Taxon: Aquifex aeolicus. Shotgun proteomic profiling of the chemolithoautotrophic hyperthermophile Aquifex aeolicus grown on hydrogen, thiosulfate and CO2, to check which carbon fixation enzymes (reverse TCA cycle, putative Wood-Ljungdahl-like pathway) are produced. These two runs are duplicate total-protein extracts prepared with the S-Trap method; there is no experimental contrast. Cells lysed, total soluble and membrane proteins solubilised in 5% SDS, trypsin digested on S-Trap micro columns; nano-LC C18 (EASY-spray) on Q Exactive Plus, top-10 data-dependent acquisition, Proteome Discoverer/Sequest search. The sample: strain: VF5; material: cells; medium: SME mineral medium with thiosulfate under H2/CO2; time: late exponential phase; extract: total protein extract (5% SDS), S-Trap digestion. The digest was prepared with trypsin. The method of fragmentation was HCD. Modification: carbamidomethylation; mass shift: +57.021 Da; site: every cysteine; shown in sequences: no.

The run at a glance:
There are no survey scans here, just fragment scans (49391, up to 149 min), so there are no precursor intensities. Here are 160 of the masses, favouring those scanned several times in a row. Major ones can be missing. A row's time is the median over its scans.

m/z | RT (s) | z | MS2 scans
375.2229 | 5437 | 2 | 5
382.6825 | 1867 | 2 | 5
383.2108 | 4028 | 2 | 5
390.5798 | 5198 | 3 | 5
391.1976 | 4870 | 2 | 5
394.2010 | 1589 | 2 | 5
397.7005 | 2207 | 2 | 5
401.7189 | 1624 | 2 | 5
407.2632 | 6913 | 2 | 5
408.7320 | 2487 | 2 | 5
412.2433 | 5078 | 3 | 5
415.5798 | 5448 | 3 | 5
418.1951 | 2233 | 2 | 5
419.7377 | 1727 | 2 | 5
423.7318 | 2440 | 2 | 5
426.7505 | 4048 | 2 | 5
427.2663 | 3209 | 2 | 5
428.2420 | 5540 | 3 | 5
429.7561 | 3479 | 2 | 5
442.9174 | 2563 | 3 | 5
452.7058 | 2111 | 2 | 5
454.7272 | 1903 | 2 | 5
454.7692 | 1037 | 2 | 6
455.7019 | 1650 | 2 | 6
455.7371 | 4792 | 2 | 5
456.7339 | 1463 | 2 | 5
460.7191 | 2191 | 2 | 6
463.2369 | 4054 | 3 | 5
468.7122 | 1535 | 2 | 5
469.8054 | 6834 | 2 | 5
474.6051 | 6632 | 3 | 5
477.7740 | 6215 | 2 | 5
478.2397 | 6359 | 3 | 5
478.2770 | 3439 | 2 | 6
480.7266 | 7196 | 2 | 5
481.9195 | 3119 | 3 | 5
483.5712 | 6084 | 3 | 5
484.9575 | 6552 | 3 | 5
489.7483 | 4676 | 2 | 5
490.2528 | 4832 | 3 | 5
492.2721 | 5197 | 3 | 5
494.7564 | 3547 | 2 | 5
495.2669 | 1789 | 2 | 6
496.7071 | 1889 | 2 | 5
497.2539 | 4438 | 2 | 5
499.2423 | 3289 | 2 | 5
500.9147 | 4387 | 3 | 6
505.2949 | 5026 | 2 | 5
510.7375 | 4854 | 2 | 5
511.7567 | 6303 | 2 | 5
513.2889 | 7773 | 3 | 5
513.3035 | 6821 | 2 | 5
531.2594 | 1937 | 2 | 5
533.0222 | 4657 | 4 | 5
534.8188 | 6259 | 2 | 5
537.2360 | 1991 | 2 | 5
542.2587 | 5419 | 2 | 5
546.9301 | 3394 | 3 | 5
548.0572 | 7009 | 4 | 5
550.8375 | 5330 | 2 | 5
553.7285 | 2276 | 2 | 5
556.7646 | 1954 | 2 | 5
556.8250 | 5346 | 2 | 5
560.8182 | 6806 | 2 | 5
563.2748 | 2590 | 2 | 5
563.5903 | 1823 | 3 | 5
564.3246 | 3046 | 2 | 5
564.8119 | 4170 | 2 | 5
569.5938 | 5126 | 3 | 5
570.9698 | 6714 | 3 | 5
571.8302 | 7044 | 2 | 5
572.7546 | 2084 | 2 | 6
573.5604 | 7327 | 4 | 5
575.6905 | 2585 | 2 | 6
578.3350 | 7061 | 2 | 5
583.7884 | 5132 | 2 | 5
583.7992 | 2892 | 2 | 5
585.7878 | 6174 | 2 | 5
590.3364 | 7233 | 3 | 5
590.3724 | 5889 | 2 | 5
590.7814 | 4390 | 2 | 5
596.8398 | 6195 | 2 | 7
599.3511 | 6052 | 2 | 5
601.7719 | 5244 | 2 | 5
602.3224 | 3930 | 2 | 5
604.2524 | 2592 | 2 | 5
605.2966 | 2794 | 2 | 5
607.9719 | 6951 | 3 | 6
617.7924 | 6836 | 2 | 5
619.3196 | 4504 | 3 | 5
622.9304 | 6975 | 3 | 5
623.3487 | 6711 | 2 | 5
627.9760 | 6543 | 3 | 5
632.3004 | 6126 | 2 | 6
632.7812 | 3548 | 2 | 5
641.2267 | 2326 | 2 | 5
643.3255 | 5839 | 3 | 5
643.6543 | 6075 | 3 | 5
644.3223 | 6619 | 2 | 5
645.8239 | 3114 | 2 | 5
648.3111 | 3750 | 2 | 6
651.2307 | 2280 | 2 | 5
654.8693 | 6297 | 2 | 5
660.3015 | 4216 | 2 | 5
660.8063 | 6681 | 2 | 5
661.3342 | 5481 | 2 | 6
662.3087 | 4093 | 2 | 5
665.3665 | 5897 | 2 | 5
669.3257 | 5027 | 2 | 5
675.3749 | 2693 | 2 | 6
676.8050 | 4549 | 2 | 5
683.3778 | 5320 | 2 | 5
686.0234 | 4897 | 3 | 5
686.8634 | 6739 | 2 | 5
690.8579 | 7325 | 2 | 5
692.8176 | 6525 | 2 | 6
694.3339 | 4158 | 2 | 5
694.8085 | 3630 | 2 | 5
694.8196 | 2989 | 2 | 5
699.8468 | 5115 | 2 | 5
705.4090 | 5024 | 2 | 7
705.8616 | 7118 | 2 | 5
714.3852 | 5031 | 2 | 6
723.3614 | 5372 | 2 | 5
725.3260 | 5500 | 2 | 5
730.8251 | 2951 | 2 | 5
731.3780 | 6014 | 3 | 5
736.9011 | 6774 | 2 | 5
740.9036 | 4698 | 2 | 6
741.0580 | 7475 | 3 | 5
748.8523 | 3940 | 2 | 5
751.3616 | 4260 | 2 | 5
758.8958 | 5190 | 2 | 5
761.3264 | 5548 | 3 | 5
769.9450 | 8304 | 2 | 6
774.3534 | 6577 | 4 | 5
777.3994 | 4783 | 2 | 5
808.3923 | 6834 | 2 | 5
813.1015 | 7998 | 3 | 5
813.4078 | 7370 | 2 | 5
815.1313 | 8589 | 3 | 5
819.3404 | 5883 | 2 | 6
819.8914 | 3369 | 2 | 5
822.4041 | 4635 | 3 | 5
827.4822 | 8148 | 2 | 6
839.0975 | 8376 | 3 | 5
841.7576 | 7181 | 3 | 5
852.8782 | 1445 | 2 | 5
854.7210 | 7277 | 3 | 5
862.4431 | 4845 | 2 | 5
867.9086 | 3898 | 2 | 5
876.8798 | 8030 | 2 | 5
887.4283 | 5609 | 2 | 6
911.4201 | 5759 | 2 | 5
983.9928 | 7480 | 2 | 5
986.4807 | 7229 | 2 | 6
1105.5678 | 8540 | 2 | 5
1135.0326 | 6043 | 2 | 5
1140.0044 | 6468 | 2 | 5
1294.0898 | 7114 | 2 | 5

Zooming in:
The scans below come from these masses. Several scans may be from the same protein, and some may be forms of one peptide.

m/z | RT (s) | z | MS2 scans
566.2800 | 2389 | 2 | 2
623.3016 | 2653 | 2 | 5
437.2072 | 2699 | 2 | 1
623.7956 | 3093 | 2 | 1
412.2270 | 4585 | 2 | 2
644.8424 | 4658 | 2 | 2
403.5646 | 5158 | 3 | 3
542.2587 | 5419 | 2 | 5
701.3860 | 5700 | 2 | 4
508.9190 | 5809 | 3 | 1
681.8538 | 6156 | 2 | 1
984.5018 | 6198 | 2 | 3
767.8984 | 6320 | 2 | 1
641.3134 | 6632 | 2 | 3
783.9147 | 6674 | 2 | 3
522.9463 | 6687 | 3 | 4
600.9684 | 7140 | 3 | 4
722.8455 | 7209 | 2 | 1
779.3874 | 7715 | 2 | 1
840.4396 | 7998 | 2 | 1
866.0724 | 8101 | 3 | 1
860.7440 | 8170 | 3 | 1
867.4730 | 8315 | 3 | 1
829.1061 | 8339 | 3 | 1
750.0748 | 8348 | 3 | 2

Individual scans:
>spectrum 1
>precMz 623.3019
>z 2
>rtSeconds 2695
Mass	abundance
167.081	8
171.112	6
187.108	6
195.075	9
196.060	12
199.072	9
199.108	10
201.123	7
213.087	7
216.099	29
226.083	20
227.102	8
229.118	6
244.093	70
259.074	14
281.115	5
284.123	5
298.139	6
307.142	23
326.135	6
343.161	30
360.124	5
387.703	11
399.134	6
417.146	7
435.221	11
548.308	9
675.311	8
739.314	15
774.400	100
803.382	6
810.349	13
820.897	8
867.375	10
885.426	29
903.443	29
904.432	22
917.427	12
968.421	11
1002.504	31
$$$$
Fragment ions:
| m/z | ion |
|---|---|
| 435.221 | y4 |
| 548.308 | y5 |
| 774.400 | y7 |
| 387.703 | y7++ |
| 903.443 | y8 |
| 1002.504 | y9 |
| 244.093 | b2 |
| 343.161 | b3 |
| 885.426 | y8-H2O |
| 226.083 | b2-H2O |
| 326.135 | b3-NH3 |
| 216.099 | a2 |
| 199.108 | int. EP-CO |
| 201.123 | int. EV-CO |
| 227.102 | int. EP |
| 229.118 | int. EV |
Top candidate: NEVEPELNSSK (99%)
From: Ketol-acid reductoisomerase (NADP(+)) (ilvC, O67289)

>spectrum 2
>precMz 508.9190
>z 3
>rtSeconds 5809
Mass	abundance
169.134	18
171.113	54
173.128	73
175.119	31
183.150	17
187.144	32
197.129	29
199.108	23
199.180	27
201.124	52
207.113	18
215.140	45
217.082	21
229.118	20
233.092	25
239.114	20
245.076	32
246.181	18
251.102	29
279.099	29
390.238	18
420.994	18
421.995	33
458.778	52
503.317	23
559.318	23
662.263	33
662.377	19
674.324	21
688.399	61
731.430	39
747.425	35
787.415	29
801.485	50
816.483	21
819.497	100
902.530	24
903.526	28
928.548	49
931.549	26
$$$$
Fragment ions:
| m/z | ion |
|---|---|
| 390.238 | y3 |
| 503.317 | y4 |
| 731.430 | y6 |
| 931.549 | y8 |
| 559.318 | y10++ |
| 279.099 | b2 |
| 251.102 | a2 |
Top candidate: YDEDASLDILKDK (90%)
From: Ketol-acid reductoisomerase (NADP(+)) (ilvC, O67289)

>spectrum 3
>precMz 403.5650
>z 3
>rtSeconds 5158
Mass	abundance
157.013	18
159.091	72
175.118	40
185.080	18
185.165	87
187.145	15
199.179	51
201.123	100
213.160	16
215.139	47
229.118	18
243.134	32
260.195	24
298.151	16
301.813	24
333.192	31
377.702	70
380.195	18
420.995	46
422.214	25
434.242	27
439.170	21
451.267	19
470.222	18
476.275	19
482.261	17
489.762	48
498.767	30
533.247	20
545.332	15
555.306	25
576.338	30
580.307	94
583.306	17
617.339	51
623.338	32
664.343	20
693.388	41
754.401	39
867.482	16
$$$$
Fragment ions:
| m/z | ion |
|---|---|
| 333.192 | y2 |
| 617.339 | y5 |
| 754.401 | y6 |
| 377.702 | y6++ |
| 867.482 | y7 |
| 434.242 | y7++ |
| 498.767 | y8++ |
| 555.306 | y9++ |
| 213.160 | b2 |
| 489.762 | y8-H2O++ |
| 185.165 | a2 |
| 380.195 | int. ELH |
| 422.214 | int. LHGN |
| 159.091 | immonium W |
Top candidate: VIELHGNIWK (99%)
From: NAD-dependent protein deacylase (cobB, O67919)

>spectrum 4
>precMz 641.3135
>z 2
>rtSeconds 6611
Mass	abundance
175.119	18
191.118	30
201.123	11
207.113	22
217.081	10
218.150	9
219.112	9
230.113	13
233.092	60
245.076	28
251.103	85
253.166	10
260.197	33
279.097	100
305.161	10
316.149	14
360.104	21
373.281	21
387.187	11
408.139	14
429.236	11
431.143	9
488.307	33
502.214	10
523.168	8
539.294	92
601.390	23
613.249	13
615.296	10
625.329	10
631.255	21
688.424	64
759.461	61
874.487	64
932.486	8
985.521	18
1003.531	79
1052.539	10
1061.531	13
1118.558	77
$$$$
Against scan 2, this peptide measures about 243.12 Da lighter. Shared peaks include that scan's b2. Shifted by that mass: that scan's y4 to 260.197 (y2 here), y6 to 488.307 (y4 here), y8 to 688.424 (y6 here).
Fragment ions:
| m/z | ion |
|---|---|
| 260.197 | y2 |
| 373.281 | y3 |
| 488.307 | y4 |
| 601.390 | y5 |
| 688.424 | y6 |
| 759.461 | y7 |
| 874.487 | y8 |
| 1003.531 | y9 |
| 1118.558 | y10 |
| 279.097 | b2 |
| 408.139 | b3 |
| 523.168 | b4 |
| 429.236 | y8-NH3++ |
| 985.521 | y9-H2O |
| 251.103 | a2 |
| 201.123 | int. SL |
| 217.081 | int. DE-CO |
| 245.076 | int. DE |
| 316.149 | int. SLD |
| 360.104 | int. DED |
| 387.187 | int. DASL |
| 431.143 | int. DEDA |
Top candidate: YDEDASLDILK (99%)
From: Ketol-acid reductoisomerase (NADP(+)) (ilvC, O67289)

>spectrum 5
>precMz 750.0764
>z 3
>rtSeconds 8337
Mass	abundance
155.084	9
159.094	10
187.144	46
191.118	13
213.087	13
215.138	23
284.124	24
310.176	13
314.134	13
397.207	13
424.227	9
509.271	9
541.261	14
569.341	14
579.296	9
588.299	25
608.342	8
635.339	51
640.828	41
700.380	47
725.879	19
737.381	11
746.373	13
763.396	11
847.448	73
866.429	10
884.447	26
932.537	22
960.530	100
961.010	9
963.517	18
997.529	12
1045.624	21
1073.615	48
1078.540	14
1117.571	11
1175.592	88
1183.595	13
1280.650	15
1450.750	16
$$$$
Fragment ions:
| m/z | ion |
|---|---|
| 310.176 | y2 |
| 635.339 | y5 |
| 763.396 | y6 |
| 963.517 | y8 |
| 1078.540 | y9 |
| 1175.592 | y10 |
| 588.299 | y10++ |
| 569.341 | b5 |
| 700.380 | b6 |
| 847.448 | b7 |
| 424.227 | b7++ |
| 960.530 | b8 |
| 1073.615 | b9 |
| 746.373 | y6-NH3 |
| 579.296 | y10-H2O++ |
| 961.010 | b17-H2O++ |
| 932.537 | a8 |
| 1045.624 | a9 |
| 213.087 | int. PD |
| 314.134 | int. PDT |
| 541.261 | int. PDTVQ |
Top candidate: RADIIMFLIPDTVQPEVYK (99%)
From: Ketol-acid reductoisomerase (NADP(+)) (ilvC, O67289)

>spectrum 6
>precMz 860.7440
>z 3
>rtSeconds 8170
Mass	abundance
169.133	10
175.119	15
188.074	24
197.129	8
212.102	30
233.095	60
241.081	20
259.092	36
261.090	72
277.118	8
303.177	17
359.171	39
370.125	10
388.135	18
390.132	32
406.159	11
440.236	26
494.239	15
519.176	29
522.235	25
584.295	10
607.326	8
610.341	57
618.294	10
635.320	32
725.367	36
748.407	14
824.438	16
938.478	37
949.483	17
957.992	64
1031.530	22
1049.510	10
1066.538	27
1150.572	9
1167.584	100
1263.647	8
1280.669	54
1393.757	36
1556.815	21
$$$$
Fragment ions:
| m/z | ion |
|---|---|
| 175.119 | y1 |
| 303.177 | y2 |
| 440.236 | y3 |
| 610.341 | y5 |
| 725.367 | y6 |
| 824.438 | y7 |
| 938.478 | y8 |
| 1066.538 | y9 |
| 1167.584 | y10 |
| 584.295 | y10++ |
| 1280.669 | y11 |
| 1393.757 | y12 |
| 1556.815 | y13 |
| 957.992 | y16++ |
| 1031.530 | y17++ |
| 261.090 | b2 |
| 390.132 | b3 |
| 519.176 | b4 |
| 1049.510 | y9-NH3 |
| 1263.647 | y11-NH3 |
| 949.483 | y16-NH3++ |
| 233.095 | a2 |
| 212.102 | int. PN |
| 241.081 | int. EE-H2O |
| 259.092 | int. EE |
| 277.118 | int. EF |
| 359.171 | int. FPN |
| 370.125 | int. EEE-H2O |
| 388.135 | int. EEE |
| 406.159 | int. EEF |
| 522.235 | int. PNFY |
| 635.320 | int. PNFYL |
| 748.407 | int. PNFYLI |
Top candidate: MEEEFPNFYLITQNVDGLHQR (99%)
From: NAD-dependent protein deacylase (cobB, O67919)

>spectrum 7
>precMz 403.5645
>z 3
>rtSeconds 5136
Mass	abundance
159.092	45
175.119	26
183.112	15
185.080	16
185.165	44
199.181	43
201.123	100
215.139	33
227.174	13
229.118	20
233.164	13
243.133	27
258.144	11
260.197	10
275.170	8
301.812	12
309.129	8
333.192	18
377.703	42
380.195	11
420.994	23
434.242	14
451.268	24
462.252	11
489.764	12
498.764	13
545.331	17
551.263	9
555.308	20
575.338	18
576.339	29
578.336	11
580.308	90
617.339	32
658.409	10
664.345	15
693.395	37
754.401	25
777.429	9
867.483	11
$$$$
Same precursor as scan 3 and at about the same time. Shared peaks include scan 3's y2, y5, y6, y6++, y7, y7++, y8++ and y9++.
Fragment ions:
| m/z | ion |
|---|---|
| 333.192 | y2 |
| 617.339 | y5 |
| 754.401 | y6 |
| 377.703 | y6++ |
| 867.483 | y7 |
| 434.242 | y7++ |
| 498.764 | y8++ |
| 555.308 | y9++ |
| 489.764 | y8-H2O++ |
| 185.165 | a2 |
| 309.129 | int. HGN |
| 380.195 | int. ELH |
| 159.092 | immonium W |
Top candidate: VIELHGNIWK (99%)
From: NAD-dependent protein deacylase (cobB, O67919)

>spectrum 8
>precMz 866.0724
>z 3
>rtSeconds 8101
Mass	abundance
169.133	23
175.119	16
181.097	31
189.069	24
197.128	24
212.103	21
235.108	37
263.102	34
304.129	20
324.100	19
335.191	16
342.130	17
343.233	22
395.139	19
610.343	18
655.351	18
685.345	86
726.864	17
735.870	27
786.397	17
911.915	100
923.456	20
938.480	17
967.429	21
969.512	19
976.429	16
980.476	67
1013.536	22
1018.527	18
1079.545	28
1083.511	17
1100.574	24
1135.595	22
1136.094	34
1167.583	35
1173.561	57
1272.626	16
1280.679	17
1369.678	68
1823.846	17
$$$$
Against scan 6, this peptide measures about 15.99 Da heavier. Recurring here: that scan's y1, y5, y8, y10 and y11.
Fragment ions:
| m/z | ion |
|---|---|
| 175.119 | y1 |
| 610.343 | y5 |
| 938.480 | y8 |
| 1167.583 | y10 |
| 1280.679 | y11 |
| 342.130 | b3-CH4SO |
Top candidate: M[+15.9949]EEEFPNFYLITQNVDGLHQR (90%)
From: NAD-dependent protein deacylase (cobB, O67919)

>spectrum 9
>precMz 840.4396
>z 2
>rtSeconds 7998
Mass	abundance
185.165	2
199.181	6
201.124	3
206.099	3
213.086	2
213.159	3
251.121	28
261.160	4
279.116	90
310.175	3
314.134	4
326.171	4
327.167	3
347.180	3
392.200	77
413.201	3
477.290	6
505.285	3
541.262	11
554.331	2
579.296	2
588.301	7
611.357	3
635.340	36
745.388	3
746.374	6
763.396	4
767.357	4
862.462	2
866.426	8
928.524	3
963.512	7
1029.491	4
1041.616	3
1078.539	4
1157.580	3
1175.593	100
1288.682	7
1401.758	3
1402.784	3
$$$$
Compared with scan 5, this peptide measures about 568.34 Da lighter. Shared peaks include scan 5's y2, y5, y6, y8, y9, y10 and y10++. Shifted by that mass: that scan's b9 to 505.285 (b4 here).
Fragment ions:
| m/z | ion |
|---|---|
| 310.175 | y2 |
| 635.340 | y5 |
| 763.396 | y6 |
| 862.462 | y7 |
| 963.512 | y8 |
| 1078.539 | y9 |
| 1175.593 | y10 |
| 588.301 | y10++ |
| 1288.682 | y11 |
| 1401.758 | y12 |
| 279.116 | b2 |
| 392.200 | b3 |
| 505.285 | b4 |
| 745.388 | y6-H2O |
| 746.374 | y6-NH3 |
| 1157.580 | y10-H2O |
| 579.296 | y10-H2O++ |
| 251.121 | a2 |
| 477.290 | a4 |
| 201.124 | int. TV |
| 213.086 | int. PD |
| 261.160 | int. FL |
| 314.134 | int. PDT |
| 326.171 | int. IPD |
| 413.201 | int. PDTV |
| 541.262 | int. PDTVQ |
Top candidate: MFLIPDTVQPEVYK (99%)
From: Ketol-acid reductoisomerase (NADP(+)) (ilvC, O67289)

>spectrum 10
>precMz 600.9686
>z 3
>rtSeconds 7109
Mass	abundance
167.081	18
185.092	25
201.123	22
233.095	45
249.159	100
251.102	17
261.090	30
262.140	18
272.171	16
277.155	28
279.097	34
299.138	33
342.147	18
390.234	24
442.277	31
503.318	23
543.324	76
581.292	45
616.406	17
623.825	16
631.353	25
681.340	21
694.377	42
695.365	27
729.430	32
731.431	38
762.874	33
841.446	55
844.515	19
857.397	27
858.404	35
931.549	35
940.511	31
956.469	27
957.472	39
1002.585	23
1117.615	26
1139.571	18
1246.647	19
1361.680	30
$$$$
Against scan 2, this peptide measures about 276.15 Da heavier. Shared peaks include scan 2's y3, y4, y6 and y8.
Fragment ions:
| m/z | ion |
|---|---|
| 262.140 | y2 |
| 390.234 | y3 |
| 503.318 | y4 |
| 616.406 | y5 |
| 731.431 | y6 |
| 844.515 | y7 |
| 931.549 | y8 |
| 1002.585 | y9 |
| 1117.615 | y10 |
| 1246.647 | y11 |
| 623.825 | y11++ |
| 1361.680 | y12 |
| 681.340 | y12++ |
| 762.874 | y13++ |
| 277.155 | b2 |
| 249.159 | a2 |
Top candidate: IYYDEDASLDILKDK (99%)
From: Ketol-acid reductoisomerase (NADP(+)) (ilvC, O67289)

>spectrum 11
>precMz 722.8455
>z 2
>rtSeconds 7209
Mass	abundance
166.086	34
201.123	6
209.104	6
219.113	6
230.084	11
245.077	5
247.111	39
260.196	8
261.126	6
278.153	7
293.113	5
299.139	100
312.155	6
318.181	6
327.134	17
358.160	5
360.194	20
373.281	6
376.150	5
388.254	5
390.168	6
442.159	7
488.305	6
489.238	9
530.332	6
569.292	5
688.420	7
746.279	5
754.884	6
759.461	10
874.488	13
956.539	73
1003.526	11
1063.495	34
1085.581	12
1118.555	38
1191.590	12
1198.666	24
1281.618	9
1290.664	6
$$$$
Relative to scan 4, the neutral mass is about 163.06 Da heavier. Recurring here: scan 4's y2, y3, y4, y6, y7, y8, y9 and y10. Moved by the same mass: that scan's b2 to 442.159 (b3 here).
Fragment ions:
| m/z | ion |
|---|---|
| 260.196 | y2 |
| 373.281 | y3 |
| 488.305 | y4 |
| 688.420 | y6 |
| 759.461 | y7 |
| 874.488 | y8 |
| 1003.526 | y9 |
| 1118.555 | y10 |
| 1281.618 | y11 |
| 327.134 | b2 |
| 442.159 | b3 |
| 299.139 | a2 |
Top candidate: YYDEDASLDILK (99%)
From: Ketol-acid reductoisomerase (NADP(+)) (ilvC, O67289)

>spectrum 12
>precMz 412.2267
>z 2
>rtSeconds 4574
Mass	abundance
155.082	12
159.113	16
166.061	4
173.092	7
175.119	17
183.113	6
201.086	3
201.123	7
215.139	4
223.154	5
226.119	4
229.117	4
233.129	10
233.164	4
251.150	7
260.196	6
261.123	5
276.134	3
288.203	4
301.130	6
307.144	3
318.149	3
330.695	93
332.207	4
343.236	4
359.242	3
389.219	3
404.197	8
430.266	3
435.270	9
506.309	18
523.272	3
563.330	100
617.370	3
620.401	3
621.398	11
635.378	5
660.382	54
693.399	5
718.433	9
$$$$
Fragment ions:
| m/z | ion |
|---|---|
| 175.119 | y1 |
| 288.203 | y2 |
| 435.270 | y3 |
| 506.309 | y4 |
| 563.330 | y5 |
| 660.382 | y6 |
| 330.695 | y6++ |
| 261.123 | b2 |
| 233.129 | a2 |
| 155.082 | int. PG |
| 226.119 | int. PGA |
| 276.134 | int. GAF |
| 389.219 | int. GAFL |
Top candidate: YPGAFLR (99%)
From: SPOR domain-containing protein (aq_1405, O67405)

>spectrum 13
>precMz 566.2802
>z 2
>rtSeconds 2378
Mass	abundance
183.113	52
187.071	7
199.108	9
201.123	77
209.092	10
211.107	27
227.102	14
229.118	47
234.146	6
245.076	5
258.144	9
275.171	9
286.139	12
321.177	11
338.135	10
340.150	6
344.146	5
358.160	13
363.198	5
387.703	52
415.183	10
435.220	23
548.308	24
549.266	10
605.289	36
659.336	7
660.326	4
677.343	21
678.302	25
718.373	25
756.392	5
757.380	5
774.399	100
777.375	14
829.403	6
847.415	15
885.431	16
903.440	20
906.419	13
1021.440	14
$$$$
Relative to scan 1, the neutral mass is about 114.04 Da lighter. Recurring here: that scan's y4, y5, y7, y7++ and y8. Moved by the same mass: scan 1's b3 to 229.118 (b2 here).
Fragment ions:
| m/z | ion |
|---|---|
| 234.146 | y2 |
| 321.177 | y3 |
| 435.220 | y4 |
| 548.308 | y5 |
| 677.343 | y6 |
| 774.399 | y7 |
| 387.703 | y7++ |
| 903.440 | y8 |
| 229.118 | b2 |
| 358.160 | b3 |
| 659.336 | y6-H2O |
| 660.326 | y6-NH3 |
| 756.392 | y7-H2O |
| 885.431 | y8-H2O |
| 211.107 | b2-H2O |
| 340.150 | b3-H2O |
| 201.123 | a2 |
| 199.108 | int. EP-CO |
| 209.092 | int. EP-H2O |
| 227.102 | int. EP |
Top candidate: EVEPELNSSK (99%)
From: Ketol-acid reductoisomerase (NADP(+)) (ilvC, O67289)

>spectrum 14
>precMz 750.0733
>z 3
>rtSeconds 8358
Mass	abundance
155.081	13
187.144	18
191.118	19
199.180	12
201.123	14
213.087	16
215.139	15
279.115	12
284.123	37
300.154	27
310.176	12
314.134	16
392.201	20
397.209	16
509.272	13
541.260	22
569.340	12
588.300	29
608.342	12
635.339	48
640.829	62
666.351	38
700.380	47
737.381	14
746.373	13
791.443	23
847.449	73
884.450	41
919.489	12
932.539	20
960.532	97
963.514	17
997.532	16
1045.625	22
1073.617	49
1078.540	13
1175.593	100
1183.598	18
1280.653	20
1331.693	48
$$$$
Same precursor as scan 5 and at about the same time. The peaks in common include that scan's b8, b9, y2, y5, y8, y9, y10 and y10++.
Fragment ions:
| m/z | ion |
|---|---|
| 310.176 | y2 |
| 635.339 | y5 |
| 963.514 | y8 |
| 1078.540 | y9 |
| 1175.593 | y10 |
| 588.300 | y10++ |
| 569.340 | b5 |
| 700.380 | b6 |
| 847.449 | b7 |
| 960.532 | b8 |
| 1073.617 | b9 |
| 746.373 | y6-NH3 |
| 932.539 | a8 |
| 1045.625 | a9 |
| 201.123 | int. TV |
| 213.087 | int. PD |
| 279.115 | int. MF |
| 300.154 | int. ADI |
| 314.134 | int. PDT |
| 392.201 | int. IMF |
| 541.260 | int. PDTVQ |
Top candidate: RADIIMFLIPDTVQPEVYK (99%)
From: Ketol-acid reductoisomerase (NADP(+)) (ilvC, O67289)

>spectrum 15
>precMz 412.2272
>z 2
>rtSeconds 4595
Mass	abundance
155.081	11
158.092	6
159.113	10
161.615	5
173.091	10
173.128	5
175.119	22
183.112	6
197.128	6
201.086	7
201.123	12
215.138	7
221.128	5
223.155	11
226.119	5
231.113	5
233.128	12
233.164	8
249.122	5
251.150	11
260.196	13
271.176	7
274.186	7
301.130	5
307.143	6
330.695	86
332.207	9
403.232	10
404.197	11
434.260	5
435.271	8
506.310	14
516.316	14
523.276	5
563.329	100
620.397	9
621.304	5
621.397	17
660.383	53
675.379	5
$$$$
Same precursor as scan 12 and at about the same time. Shared peaks include that scan's y1, y3, y4, y5, y6 and y6++.
Fragment ions:
| m/z | ion |
|---|---|
| 175.119 | y1 |
| 435.271 | y3 |
| 506.310 | y4 |
| 563.329 | y5 |
| 660.383 | y6 |
| 330.695 | y6++ |
| 158.092 | y1-NH3 |
| 271.176 | y2-NH3 |
| 233.128 | a2 |
| 155.081 | int. PG |
| 226.119 | int. PGA |
Top candidate: YPGAFLR (99%)
From: SPOR domain-containing protein (aq_1405, O67405)

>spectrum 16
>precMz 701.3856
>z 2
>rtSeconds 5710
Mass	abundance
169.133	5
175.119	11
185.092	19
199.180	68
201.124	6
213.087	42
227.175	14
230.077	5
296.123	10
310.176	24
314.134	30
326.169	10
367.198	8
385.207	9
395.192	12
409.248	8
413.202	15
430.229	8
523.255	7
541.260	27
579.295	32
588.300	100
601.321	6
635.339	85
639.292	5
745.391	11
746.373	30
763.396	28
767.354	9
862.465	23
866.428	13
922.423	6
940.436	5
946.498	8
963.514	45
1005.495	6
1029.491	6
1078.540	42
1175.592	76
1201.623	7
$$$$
Against scan 9, this peptide measures about 278.11 Da lighter. Recurring here: scan 9's y2, y5, y6, y7, y8, y9, y10 and y10++. Shifted by that mass: that scan's b4 to 227.175 (b2 here).
Fragment ions:
| m/z | ion |
|---|---|
| 310.176 | y2 |
| 409.248 | y3 |
| 635.339 | y5 |
| 763.396 | y6 |
| 862.465 | y7 |
| 963.514 | y8 |
| 1078.540 | y9 |
| 1175.592 | y10 |
| 588.300 | y10++ |
| 227.175 | b2 |
| 745.391 | y6-H2O |
| 746.373 | y6-NH3 |
| 579.295 | y10-H2O++ |
| 199.180 | a2 |
| 185.092 | int. PD-CO |
| 201.124 | int. TV |
| 213.087 | int. PD |
| 296.123 | int. PDT-H2O |
| 314.134 | int. PDT |
| 326.169 | int. IPD |
| 413.202 | int. PDTV |
| 541.260 | int. PDTVQ |
Top candidate: LIPDTVQPEVYK (99%)
From: Ketol-acid reductoisomerase (NADP(+)) (ilvC, O67289)

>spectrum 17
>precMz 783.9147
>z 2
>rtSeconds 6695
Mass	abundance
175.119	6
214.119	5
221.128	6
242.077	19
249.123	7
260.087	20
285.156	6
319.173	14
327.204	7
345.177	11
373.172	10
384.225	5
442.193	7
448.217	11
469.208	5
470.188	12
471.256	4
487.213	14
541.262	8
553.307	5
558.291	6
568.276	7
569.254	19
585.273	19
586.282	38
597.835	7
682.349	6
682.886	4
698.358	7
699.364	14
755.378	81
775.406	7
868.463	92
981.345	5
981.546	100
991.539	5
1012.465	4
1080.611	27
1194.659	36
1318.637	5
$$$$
Fragment ions:
| m/z | ion |
|---|---|
| 175.119 | y1 |
| 319.173 | y3 |
| 448.217 | y4 |
| 585.273 | y5 |
| 698.358 | y6 |
| 755.378 | y7 |
| 868.463 | y8 |
| 981.546 | y9 |
| 1080.611 | y10 |
| 1194.659 | y11 |
| 597.835 | y11++ |
| 682.886 | y13++ |
| 260.087 | b3 |
| 373.172 | b4 |
| 487.213 | b5 |
| 586.282 | b6 |
| 699.364 | b7 |
| 242.077 | b3-H2O |
| 469.208 | b5-H2O |
| 470.188 | b5-NH3 |
| 568.276 | b6-H2O |
| 569.254 | b6-NH3 |
| 345.177 | a4 |
| 558.291 | a6 |
| 775.406 | prec-NH3++ |
| 214.119 | int. NV |
| 285.156 | int. GLN |
| 327.204 | int. LNV |
| 384.225 | int. GLNV |
Top candidate: DSGLNVIIGLHEGSR (99%)
From: Ketol-acid reductoisomerase (NADP(+)) (ilvC, O67289)

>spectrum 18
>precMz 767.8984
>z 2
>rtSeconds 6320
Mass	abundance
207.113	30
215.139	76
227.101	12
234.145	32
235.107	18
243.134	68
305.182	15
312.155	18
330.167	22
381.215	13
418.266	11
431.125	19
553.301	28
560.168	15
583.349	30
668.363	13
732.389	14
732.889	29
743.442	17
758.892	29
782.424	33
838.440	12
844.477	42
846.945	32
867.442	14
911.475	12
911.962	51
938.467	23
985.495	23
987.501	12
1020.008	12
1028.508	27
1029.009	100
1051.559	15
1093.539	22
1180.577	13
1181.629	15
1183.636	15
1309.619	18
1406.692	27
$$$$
Fragment ions:
| m/z | ion |
|---|---|
| 867.442 | y7 |
| 938.467 | y8 |
| 1051.559 | y9 |
| 1180.577 | y10 |
| 1309.619 | y11 |
| 1406.692 | y12 |
| 668.363 | b6 |
| 758.892 | prec-H2O++ |
Top candidate: KPEELATPEAFFR (90%)
From: NAD-dependent protein deacylase (cobB, O67919)

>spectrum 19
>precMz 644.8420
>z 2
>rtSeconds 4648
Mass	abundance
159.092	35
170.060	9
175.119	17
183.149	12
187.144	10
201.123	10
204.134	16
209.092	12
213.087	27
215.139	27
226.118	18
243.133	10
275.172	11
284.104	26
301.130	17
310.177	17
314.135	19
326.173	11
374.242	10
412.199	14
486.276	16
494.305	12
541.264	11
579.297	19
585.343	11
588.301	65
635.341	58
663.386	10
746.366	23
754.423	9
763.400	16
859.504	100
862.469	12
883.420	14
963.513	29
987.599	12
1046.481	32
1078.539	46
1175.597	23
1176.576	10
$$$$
Compared with scan 16, the neutral mass is about 113.09 Da lighter. Recurring here: scan 16's y2, y5, y6, y7, y8, y9, y10 and y10++.
Fragment ions:
| m/z | ion |
|---|---|
| 310.177 | y2 |
| 635.341 | y5 |
| 763.400 | y6 |
| 862.469 | y7 |
| 963.513 | y8 |
| 1078.539 | y9 |
| 1175.597 | y10 |
| 588.301 | y10++ |
| 326.173 | b3 |
| 746.366 | y6-NH3 |
| 579.297 | y10-H2O++ |
| 183.149 | a2 |
| 314.135 | int. PDT |
| 541.264 | int. PDTVQ |
Top candidate: IPDTVQPEVYK (99%)
From: Ketol-acid reductoisomerase (NADP(+)) (ilvC, O67289)

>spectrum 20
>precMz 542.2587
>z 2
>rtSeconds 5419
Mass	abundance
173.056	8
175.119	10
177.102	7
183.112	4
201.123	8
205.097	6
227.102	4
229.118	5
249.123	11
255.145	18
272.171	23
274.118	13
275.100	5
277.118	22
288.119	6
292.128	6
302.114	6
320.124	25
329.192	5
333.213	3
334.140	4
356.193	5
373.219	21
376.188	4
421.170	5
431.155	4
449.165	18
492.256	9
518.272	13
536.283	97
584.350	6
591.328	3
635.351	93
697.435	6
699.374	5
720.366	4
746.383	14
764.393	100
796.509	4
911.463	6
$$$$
Fragment ions:
| m/z | ion |
|---|---|
| 175.119 | y1 |
| 272.171 | y2 |
| 373.219 | y3 |
| 536.283 | y4 |
| 635.351 | y5 |
| 764.393 | y6 |
| 911.463 | y7 |
| 173.056 | b2 |
| 320.124 | b3 |
| 449.165 | b4 |
| 255.145 | y2-NH3 |
| 356.193 | y3-NH3 |
| 518.272 | y4-H2O |
| 746.383 | y6-H2O |
| 302.114 | b3-H2O |
| 431.155 | b4-H2O |
| 292.128 | a3 |
| 421.170 | a4 |
| 177.102 | int. GF-CO |
| 201.123 | int. EV-CO |
| 205.097 | int. GF |
| 229.118 | int. EV |
| 249.123 | int. FE-CO |
| 277.118 | int. FE |
| 334.140 | int. GFE |
| 376.188 | int. FEV |
Top candidate: DGFEVYTPR (99%)
From: Ketol-acid reductoisomerase (NADP(+)) (ilvC, O67289)

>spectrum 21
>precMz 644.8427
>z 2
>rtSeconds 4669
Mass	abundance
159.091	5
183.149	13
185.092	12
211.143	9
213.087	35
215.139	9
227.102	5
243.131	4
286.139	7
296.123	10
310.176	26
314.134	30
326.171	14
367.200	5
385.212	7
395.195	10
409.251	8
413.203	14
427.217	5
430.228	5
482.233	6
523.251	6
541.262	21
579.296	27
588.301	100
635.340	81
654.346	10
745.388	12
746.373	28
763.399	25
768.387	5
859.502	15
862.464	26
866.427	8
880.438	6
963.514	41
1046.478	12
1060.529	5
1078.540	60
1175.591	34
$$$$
The same precursor as scan 19 and at about the same time. Recurring here: scan 19's y2, y5, y6, y7, y8, y9, y10 and y10++.
Fragment ions:
| m/z | ion |
|---|---|
| 310.176 | y2 |
| 635.340 | y5 |
| 763.399 | y6 |
| 862.464 | y7 |
| 963.514 | y8 |
| 1078.540 | y9 |
| 1175.591 | y10 |
| 588.301 | y10++ |
| 211.143 | b2 |
| 326.171 | b3 |
| 427.217 | b4 |
| 654.346 | b6 |
| 880.438 | b8 |
| 745.388 | y6-H2O |
| 746.373 | y6-NH3 |
| 1060.529 | y9-H2O |
| 579.296 | y10-H2O++ |
| 183.149 | a2 |
| 185.092 | int. PD-CO |
| 213.087 | int. PD |
| 227.102 | int. PE |
| 296.123 | int. PDT-H2O |
| 314.134 | int. PDT |
| 413.203 | int. PDTV |
| 541.262 | int. PDTVQ |
Top candidate: IPDTVQPEVYK (99%)
From: Ketol-acid reductoisomerase (NADP(+)) (ilvC, O67289)

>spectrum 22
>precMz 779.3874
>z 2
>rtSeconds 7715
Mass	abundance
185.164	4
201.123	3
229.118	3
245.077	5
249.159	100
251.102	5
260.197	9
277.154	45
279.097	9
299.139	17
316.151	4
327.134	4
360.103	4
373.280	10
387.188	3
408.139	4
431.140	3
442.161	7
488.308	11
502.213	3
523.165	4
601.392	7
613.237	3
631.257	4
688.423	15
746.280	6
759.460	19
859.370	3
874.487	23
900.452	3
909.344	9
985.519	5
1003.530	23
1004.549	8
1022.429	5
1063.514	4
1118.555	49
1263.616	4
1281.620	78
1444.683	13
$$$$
Compared with scan 11, this peptide measures about 113.08 Da heavier. Recurring here: scan 11's y3, y4, y6, y7, y8, y9, y10 and y11.
Fragment ions:
| m/z | ion |
|---|---|
| 260.197 | y2 |
| 373.280 | y3 |
| 488.308 | y4 |
| 601.392 | y5 |
| 688.423 | y6 |
| 759.460 | y7 |
| 874.487 | y8 |
| 1003.530 | y9 |
| 1118.555 | y10 |
| 1281.620 | y11 |
| 1444.683 | y12 |
| 277.154 | b2 |
| 985.519 | y9-H2O |
| 1263.616 | y11-H2O |
| 249.159 | a2 |
| 201.123 | int. SL |
| 229.118 | int. LD |
| 245.077 | int. DE |
| 251.102 | int. YD-CO |
| 279.097 | int. YD |
| 299.139 | int. YY-CO |
| 316.151 | int. SLD |
| 327.134 | int. YY |
| 360.103 | int. DED |
| 387.188 | int. DASL |
| 408.139 | int. YDE |
| 431.140 | int. DEDA |
| 442.161 | int. YYD |
| 523.165 | int. YDED |
Top candidate: IYYDEDASLDILK (99%)
From: Ketol-acid reductoisomerase (NADP(+)) (ilvC, O67289)

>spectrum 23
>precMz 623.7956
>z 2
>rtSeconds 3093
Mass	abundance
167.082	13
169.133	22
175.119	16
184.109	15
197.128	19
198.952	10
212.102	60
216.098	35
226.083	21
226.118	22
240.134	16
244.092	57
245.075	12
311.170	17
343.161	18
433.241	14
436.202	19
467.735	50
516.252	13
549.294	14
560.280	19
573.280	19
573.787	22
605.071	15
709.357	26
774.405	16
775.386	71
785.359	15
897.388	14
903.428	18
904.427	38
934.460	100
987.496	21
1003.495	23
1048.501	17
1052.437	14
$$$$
Compared with scan 1, this peptide measures about 0.99 Da heavier. Shared peaks include that scan's b2 and b3. Moved by the same mass: that scan's y4 to 436.202, y5 to 549.294, y7 to 775.386, y8 to 904.427, y9 to 1003.495.
Fragment ions:
| m/z | ion |
|---|---|
| 436.202 | y4 |
| 549.294 | y5 |
| 775.386 | y7 |
| 904.427 | y8 |
| 1003.495 | y9 |
| 244.092 | b2 |
| 343.161 | b3 |
| 226.083 | b2-H2O |
| 216.098 | a2 |
Top candidate: NEVEPELN[+0.9840]SSK (90%)
From: Ketol-acid reductoisomerase (NADP(+)) (ilvC, O67289)

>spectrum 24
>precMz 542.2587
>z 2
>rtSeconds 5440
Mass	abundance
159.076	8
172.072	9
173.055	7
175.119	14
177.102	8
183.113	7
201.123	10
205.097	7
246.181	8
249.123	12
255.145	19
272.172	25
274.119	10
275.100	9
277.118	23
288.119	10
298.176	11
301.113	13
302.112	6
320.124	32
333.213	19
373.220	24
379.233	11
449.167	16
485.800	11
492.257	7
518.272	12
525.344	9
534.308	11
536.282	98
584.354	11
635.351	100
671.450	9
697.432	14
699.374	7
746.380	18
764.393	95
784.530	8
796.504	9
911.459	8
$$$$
The same precursor as scan 20 and at about the same time. Shared peaks include that scan's b4, y1, y2, y3, y4, y5, y6 and y7.
Fragment ions:
| m/z | ion |
|---|---|
| 175.119 | y1 |
| 272.172 | y2 |
| 373.220 | y3 |
| 536.282 | y4 |
| 635.351 | y5 |
| 764.393 | y6 |
| 911.459 | y7 |
| 173.055 | b2 |
| 320.124 | b3 |
| 449.167 | b4 |
| 255.145 | y2-NH3 |
| 518.272 | y4-H2O |
| 746.380 | y6-H2O |
| 302.112 | b3-H2O |
| 177.102 | int. GF-CO |
| 205.097 | int. GF |
| 249.123 | int. FE-CO |
| 277.118 | int. FE |
Top candidate: DGFEVYTPR (99%)
From: Ketol-acid reductoisomerase (NADP(+)) (ilvC, O67289)

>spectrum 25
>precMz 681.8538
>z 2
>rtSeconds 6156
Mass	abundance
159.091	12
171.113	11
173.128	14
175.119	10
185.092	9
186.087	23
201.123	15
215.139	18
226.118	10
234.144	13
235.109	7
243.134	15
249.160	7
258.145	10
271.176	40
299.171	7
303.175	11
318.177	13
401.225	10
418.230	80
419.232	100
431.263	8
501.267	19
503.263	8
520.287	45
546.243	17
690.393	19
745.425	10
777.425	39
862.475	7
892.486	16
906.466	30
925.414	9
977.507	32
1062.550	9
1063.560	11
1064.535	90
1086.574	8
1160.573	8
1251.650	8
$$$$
Fragment ions:
| m/z | ion |
|---|---|
| 175.119 | y1 |
| 520.287 | y4 |
| 690.393 | y6 |
| 777.425 | y7 |
| 906.466 | y8 |
| 977.507 | y9 |
| 1064.535 | y10 |
| 186.087 | b3 |
| 299.171 | b4 |
| 503.263 | y4-NH3 |
| 271.176 | a4 |
| 258.145 | int. GIS |
Top candidate: GAGISAESGIPTFR (99%)
From: NAD-dependent protein deacylase (cobB, O67919)

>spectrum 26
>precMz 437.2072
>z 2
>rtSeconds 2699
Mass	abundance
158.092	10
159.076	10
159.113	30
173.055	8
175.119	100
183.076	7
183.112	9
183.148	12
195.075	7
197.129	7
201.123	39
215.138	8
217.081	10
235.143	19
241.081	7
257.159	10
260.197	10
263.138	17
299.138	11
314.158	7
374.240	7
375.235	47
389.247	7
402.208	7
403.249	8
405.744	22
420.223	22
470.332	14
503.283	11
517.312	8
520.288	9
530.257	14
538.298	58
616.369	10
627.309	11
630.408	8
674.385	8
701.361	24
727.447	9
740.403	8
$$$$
Fragment ions:
| m/z | ion |
|---|---|
| 175.119 | y1 |
| 375.235 | y3 |
| 538.298 | y4 |
| 701.361 | y5 |
| 173.055 | b2 |
| 158.092 | y1-NH3 |
| 257.159 | y2-NH3 |
| 520.288 | y4-H2O |
| 183.112 | int. TV-H2O |
| 201.123 | int. TV |
Top candidate: GDYYTVR (95%)
From: SPOR domain-containing protein (aq_1405, O67405)

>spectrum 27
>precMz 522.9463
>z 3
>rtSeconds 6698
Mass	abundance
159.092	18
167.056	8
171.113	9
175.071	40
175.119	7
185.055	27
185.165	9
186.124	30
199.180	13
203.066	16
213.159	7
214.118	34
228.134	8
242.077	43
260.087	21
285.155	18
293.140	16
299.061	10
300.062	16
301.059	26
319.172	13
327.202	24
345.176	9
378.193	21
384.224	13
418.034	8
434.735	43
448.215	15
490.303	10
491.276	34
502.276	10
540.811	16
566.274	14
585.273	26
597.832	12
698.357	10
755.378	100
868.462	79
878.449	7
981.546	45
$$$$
The same neutral mass as scan 17, in a different charge state and at about the same time. Recurring here: scan 17's y3, y4, y5, y6, y7, y8, y9 and y11++.
Fragment ions:
| m/z | ion |
|---|---|
| 175.119 | y1 |
| 319.172 | y3 |
| 448.215 | y4 |
| 585.273 | y5 |
| 293.140 | y5++ |
| 698.357 | y6 |
| 755.378 | y7 |
| 378.193 | y7++ |
| 868.462 | y8 |
| 434.735 | y8++ |
| 981.546 | y9 |
| 491.276 | y9++ |
| 540.811 | y10++ |
| 597.832 | y11++ |
| 203.066 | b2 |
| 260.087 | b3 |
| 185.055 | b2-H2O |
| 242.077 | b3-H2O |
| 175.071 | a2 |
| 171.113 | int. GL |
| 185.165 | int. VI-CO |
| 186.124 | int. NV-CO |
| 213.159 | int. VI |
| 214.118 | int. NV |
| 228.134 | int. LN |
| 285.155 | int. GLN |
| 327.202 | int. LNV |
| 384.224 | int. GLNV |
Top candidate: DSGLNVIIGLHEGSR (99%)
From: Ketol-acid reductoisomerase (NADP(+)) (ilvC, O67289)

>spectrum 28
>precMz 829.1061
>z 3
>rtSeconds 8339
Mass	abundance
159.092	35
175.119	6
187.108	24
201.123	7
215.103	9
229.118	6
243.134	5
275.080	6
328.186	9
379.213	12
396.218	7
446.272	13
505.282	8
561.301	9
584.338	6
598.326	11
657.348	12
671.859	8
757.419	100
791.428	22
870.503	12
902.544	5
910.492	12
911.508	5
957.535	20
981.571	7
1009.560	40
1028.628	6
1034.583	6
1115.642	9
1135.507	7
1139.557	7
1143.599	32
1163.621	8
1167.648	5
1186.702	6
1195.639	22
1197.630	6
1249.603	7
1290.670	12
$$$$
Fragment ions:
| m/z | ion |
|---|---|
| 175.119 | y1 |
| 446.272 | y4 |
| 561.301 | y5 |
| 757.419 | y7 |
| 379.213 | y7++ |
| 870.503 | y8 |
| 957.535 | y9 |
| 1143.599 | y11 |
| 1290.670 | y12 |
| 275.080 | b3 |
| 657.348 | b6 |
| 910.492 | b9 |
| 1009.560 | b10 |
| 505.282 | b10++ |
| 1195.639 | b11 |
| 598.326 | b11++ |
| 671.859 | b12++ |
| 981.571 | a10 |
| 1167.648 | a11 |
| 187.108 | int. VD-CO |
| 201.123 | int. SL |
| 215.103 | int. VD |
| 159.092 | immonium W |
Top candidate: CGGLLRPGVVWFGESLPVDALSR (99%)
From: NAD-dependent protein deacylase (cobB, O67919)

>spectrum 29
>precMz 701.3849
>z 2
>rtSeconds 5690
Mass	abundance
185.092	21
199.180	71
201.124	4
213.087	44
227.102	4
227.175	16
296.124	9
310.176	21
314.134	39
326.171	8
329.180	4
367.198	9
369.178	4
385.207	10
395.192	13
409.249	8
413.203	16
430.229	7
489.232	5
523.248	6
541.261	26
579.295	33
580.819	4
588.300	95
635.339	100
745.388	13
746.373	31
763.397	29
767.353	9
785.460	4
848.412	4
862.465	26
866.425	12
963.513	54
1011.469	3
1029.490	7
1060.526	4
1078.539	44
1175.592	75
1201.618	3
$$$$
Same precursor as scan 16 and at about the same time. The peaks in common include scan 16's y2, y5, y6, y7, y8, y9, y10 and y10++.
Fragment ions:
| m/z | ion |
|---|---|
| 310.176 | y2 |
| 635.339 | y5 |
| 763.397 | y6 |
| 862.465 | y7 |
| 963.513 | y8 |
| 1078.539 | y9 |
| 1175.592 | y10 |
| 588.300 | y10++ |
| 227.175 | b2 |
| 745.388 | y6-H2O |
| 746.373 | y6-NH3 |
| 1060.526 | y9-H2O |
| 579.295 | y10-H2O++ |
| 199.180 | a2 |
| 185.092 | int. PD-CO |
| 201.124 | int. TV |
| 213.087 | int. PD |
| 227.102 | int. PE |
| 296.124 | int. PDT-H2O |
| 314.134 | int. PDT |
| 326.171 | int. IPD |
| 329.180 | int. TVQ |
| 413.203 | int. PDTV |
| 489.232 | int. PEVY |
| 541.261 | int. PDTVQ |
Top candidate: LIPDTVQPEVYK (99%)
From: Ketol-acid reductoisomerase (NADP(+)) (ilvC, O67289)

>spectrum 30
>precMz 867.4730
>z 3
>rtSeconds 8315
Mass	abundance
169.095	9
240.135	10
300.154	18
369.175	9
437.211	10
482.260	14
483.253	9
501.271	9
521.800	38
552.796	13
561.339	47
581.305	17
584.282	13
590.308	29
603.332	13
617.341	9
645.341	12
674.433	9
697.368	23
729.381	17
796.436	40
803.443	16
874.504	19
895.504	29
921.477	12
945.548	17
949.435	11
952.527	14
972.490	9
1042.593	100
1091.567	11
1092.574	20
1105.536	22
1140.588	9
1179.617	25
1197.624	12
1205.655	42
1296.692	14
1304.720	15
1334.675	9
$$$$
Fragment ions:
| m/z | ion |
|---|---|
| 561.339 | y5 |
| 874.504 | y8 |
| 945.548 | y9 |
| 1042.593 | y10 |
| 521.800 | y10++ |
| 1205.655 | y11 |
| 603.332 | y11++ |
| 1304.720 | y12 |
| 437.211 | b4 |
| 584.282 | b5 |
| 697.368 | b6 |
| 796.436 | b7 |
| 895.504 | b8 |
| 952.527 | b9 |
| 1197.624 | b12 |
| 1296.692 | b13 |
| 1179.617 | b12-H2O |
| 590.308 | b12-H2O++ |
| 169.095 | int. PA |
| 240.135 | int. PAA |
| 369.175 | int. PAAE |
| 482.260 | int. PAAEL |
Top candidate: EAHVFIVVGTSGVVYPAAELPFVAK (98%)
From: NAD-dependent protein deacylase (cobB, O67919)

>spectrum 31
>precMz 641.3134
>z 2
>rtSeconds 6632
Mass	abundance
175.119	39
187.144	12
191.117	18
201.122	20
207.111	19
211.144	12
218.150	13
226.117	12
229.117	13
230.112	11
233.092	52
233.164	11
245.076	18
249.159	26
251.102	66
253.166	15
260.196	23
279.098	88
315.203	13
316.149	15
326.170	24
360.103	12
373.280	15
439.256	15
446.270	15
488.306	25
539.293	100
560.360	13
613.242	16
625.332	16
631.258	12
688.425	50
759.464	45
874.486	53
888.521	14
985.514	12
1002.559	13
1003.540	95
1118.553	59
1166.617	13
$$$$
Same precursor as scan 4 and at about the same time. Recurring here: scan 4's y2, y3, y4, y6, y7, y8, y9 and y10.
Fragment ions:
| m/z | ion |
|---|---|
| 260.196 | y2 |
| 373.280 | y3 |
| 488.306 | y4 |
| 688.425 | y6 |
| 759.464 | y7 |
| 874.486 | y8 |
| 1003.540 | y9 |
| 1118.553 | y10 |
| 279.098 | b2 |
| 985.514 | y9-H2O |
| 251.102 | a2 |
| 201.122 | int. SL |
| 229.117 | int. LD |
| 245.076 | int. DE |
| 316.149 | int. SLD |
| 360.103 | int. DED |
Top candidate: YDEDASLDILK (99%)
From: Ketol-acid reductoisomerase (NADP(+)) (ilvC, O67289)

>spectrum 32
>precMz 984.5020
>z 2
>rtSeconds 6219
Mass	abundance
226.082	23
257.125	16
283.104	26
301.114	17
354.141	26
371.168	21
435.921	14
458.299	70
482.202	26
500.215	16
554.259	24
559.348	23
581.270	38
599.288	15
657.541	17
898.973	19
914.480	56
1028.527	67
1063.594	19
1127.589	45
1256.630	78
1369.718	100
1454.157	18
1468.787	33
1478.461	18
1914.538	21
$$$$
Fragment ions:
| m/z | ion |
|---|---|
| 458.299 | y4 |
| 559.348 | y5 |
| 914.480 | y8 |
| 1028.527 | y9 |
| 1127.589 | y10 |
| 1256.630 | y11 |
| 1369.718 | y12 |
| 1468.787 | y13 |
| 301.114 | b3 |
| 500.215 | b5 |
| 599.288 | b6 |
| 226.082 | b2-H2O |
| 283.104 | b3-H2O |
| 354.141 | b4-H2O |
| 482.202 | b5-H2O |
| 581.270 | b6-H2O |
| 257.125 | int. GAQ |
| 371.168 | int. NGAQ |
Top candidate: ENGAQVIEVNPEETPITK (99%)
From: NAD-dependent protein deacylase (cobB, O67919)

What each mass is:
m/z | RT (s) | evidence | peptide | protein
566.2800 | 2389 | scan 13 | EVEPELNSSK | ilvC
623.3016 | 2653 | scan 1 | NEVEPELNSSK | ilvC
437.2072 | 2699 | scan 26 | GDYYTVR | SPOR domain-containing protein (O67405)
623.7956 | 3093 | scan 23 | NEVEPELN[+0.9840]SSK | ilvC
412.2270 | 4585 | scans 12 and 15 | YPGAFLR | SPOR domain-containing protein (O67405)
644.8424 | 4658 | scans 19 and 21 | IPDTVQPEVYK | ilvC
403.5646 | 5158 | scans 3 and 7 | VIELHGNIWK | cobB
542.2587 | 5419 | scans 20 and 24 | DGFEVYTPR | ilvC
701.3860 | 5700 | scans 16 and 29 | LIPDTVQPEVYK | ilvC
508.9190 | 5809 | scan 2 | YDEDASLDILKDK | ilvC
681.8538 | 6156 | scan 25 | GAGISAESGIPTFR | cobB
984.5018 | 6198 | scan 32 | ENGAQVIEVNPEETPITK | cobB
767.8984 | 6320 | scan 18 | KPEELATPEAFFR | cobB
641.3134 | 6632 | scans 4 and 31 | YDEDASLDILK | ilvC
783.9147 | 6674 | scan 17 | DSGLNVIIGLHEGSR | ilvC
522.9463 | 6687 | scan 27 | DSGLNVIIGLHEGSR | ilvC
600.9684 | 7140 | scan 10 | IYYDEDASLDILKDK | ilvC
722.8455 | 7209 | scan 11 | YYDEDASLDILK | ilvC
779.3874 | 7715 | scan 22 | IYYDEDASLDILK | ilvC
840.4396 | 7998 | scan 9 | MFLIPDTVQPEVYK | ilvC
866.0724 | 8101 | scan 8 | M[+15.9949]EEEFPNFYLITQNVDGLHQR | cobB
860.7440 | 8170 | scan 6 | MEEEFPNFYLITQNVDGLHQR | cobB
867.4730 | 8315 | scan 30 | EAHVFIVVGTSGVVYPAAELPFVAK | cobB
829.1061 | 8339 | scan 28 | CGGLLRPGVVWFGESLPVDALSR | cobB
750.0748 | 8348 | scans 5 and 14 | RADIIMFLIPDTVQPEVYK | ilvC

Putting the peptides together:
- Scans 1, 2, 4, 5, 9, 10, 11, 13, 14, 16, 17, 19, 20, 21, 22, 23, 24, 27, 29 and 31: 13 peptides of Ketol-acid reductoisomerase (NADP(+)) (ilvC, O67289). These scans cover residues 4-18, 38-52, 60-68 and 73-102 of its 333 residues.
- Scans 3, 6, 7, 8, 18, 25, 28, 30 and 32: 7 peptides of NAD-dependent protein deacylase (cobB, O67919). These scans cover residues 11-24, 34-46, 77-97, 103-112, 139-161 and 168-210 of its 239 residues.
- Scans 12, 15 and 26: 2 peptides of SPOR domain-containing protein (aq_1405, O67405). These scans cover residues 52-58 and 79-85 of its 225 residues.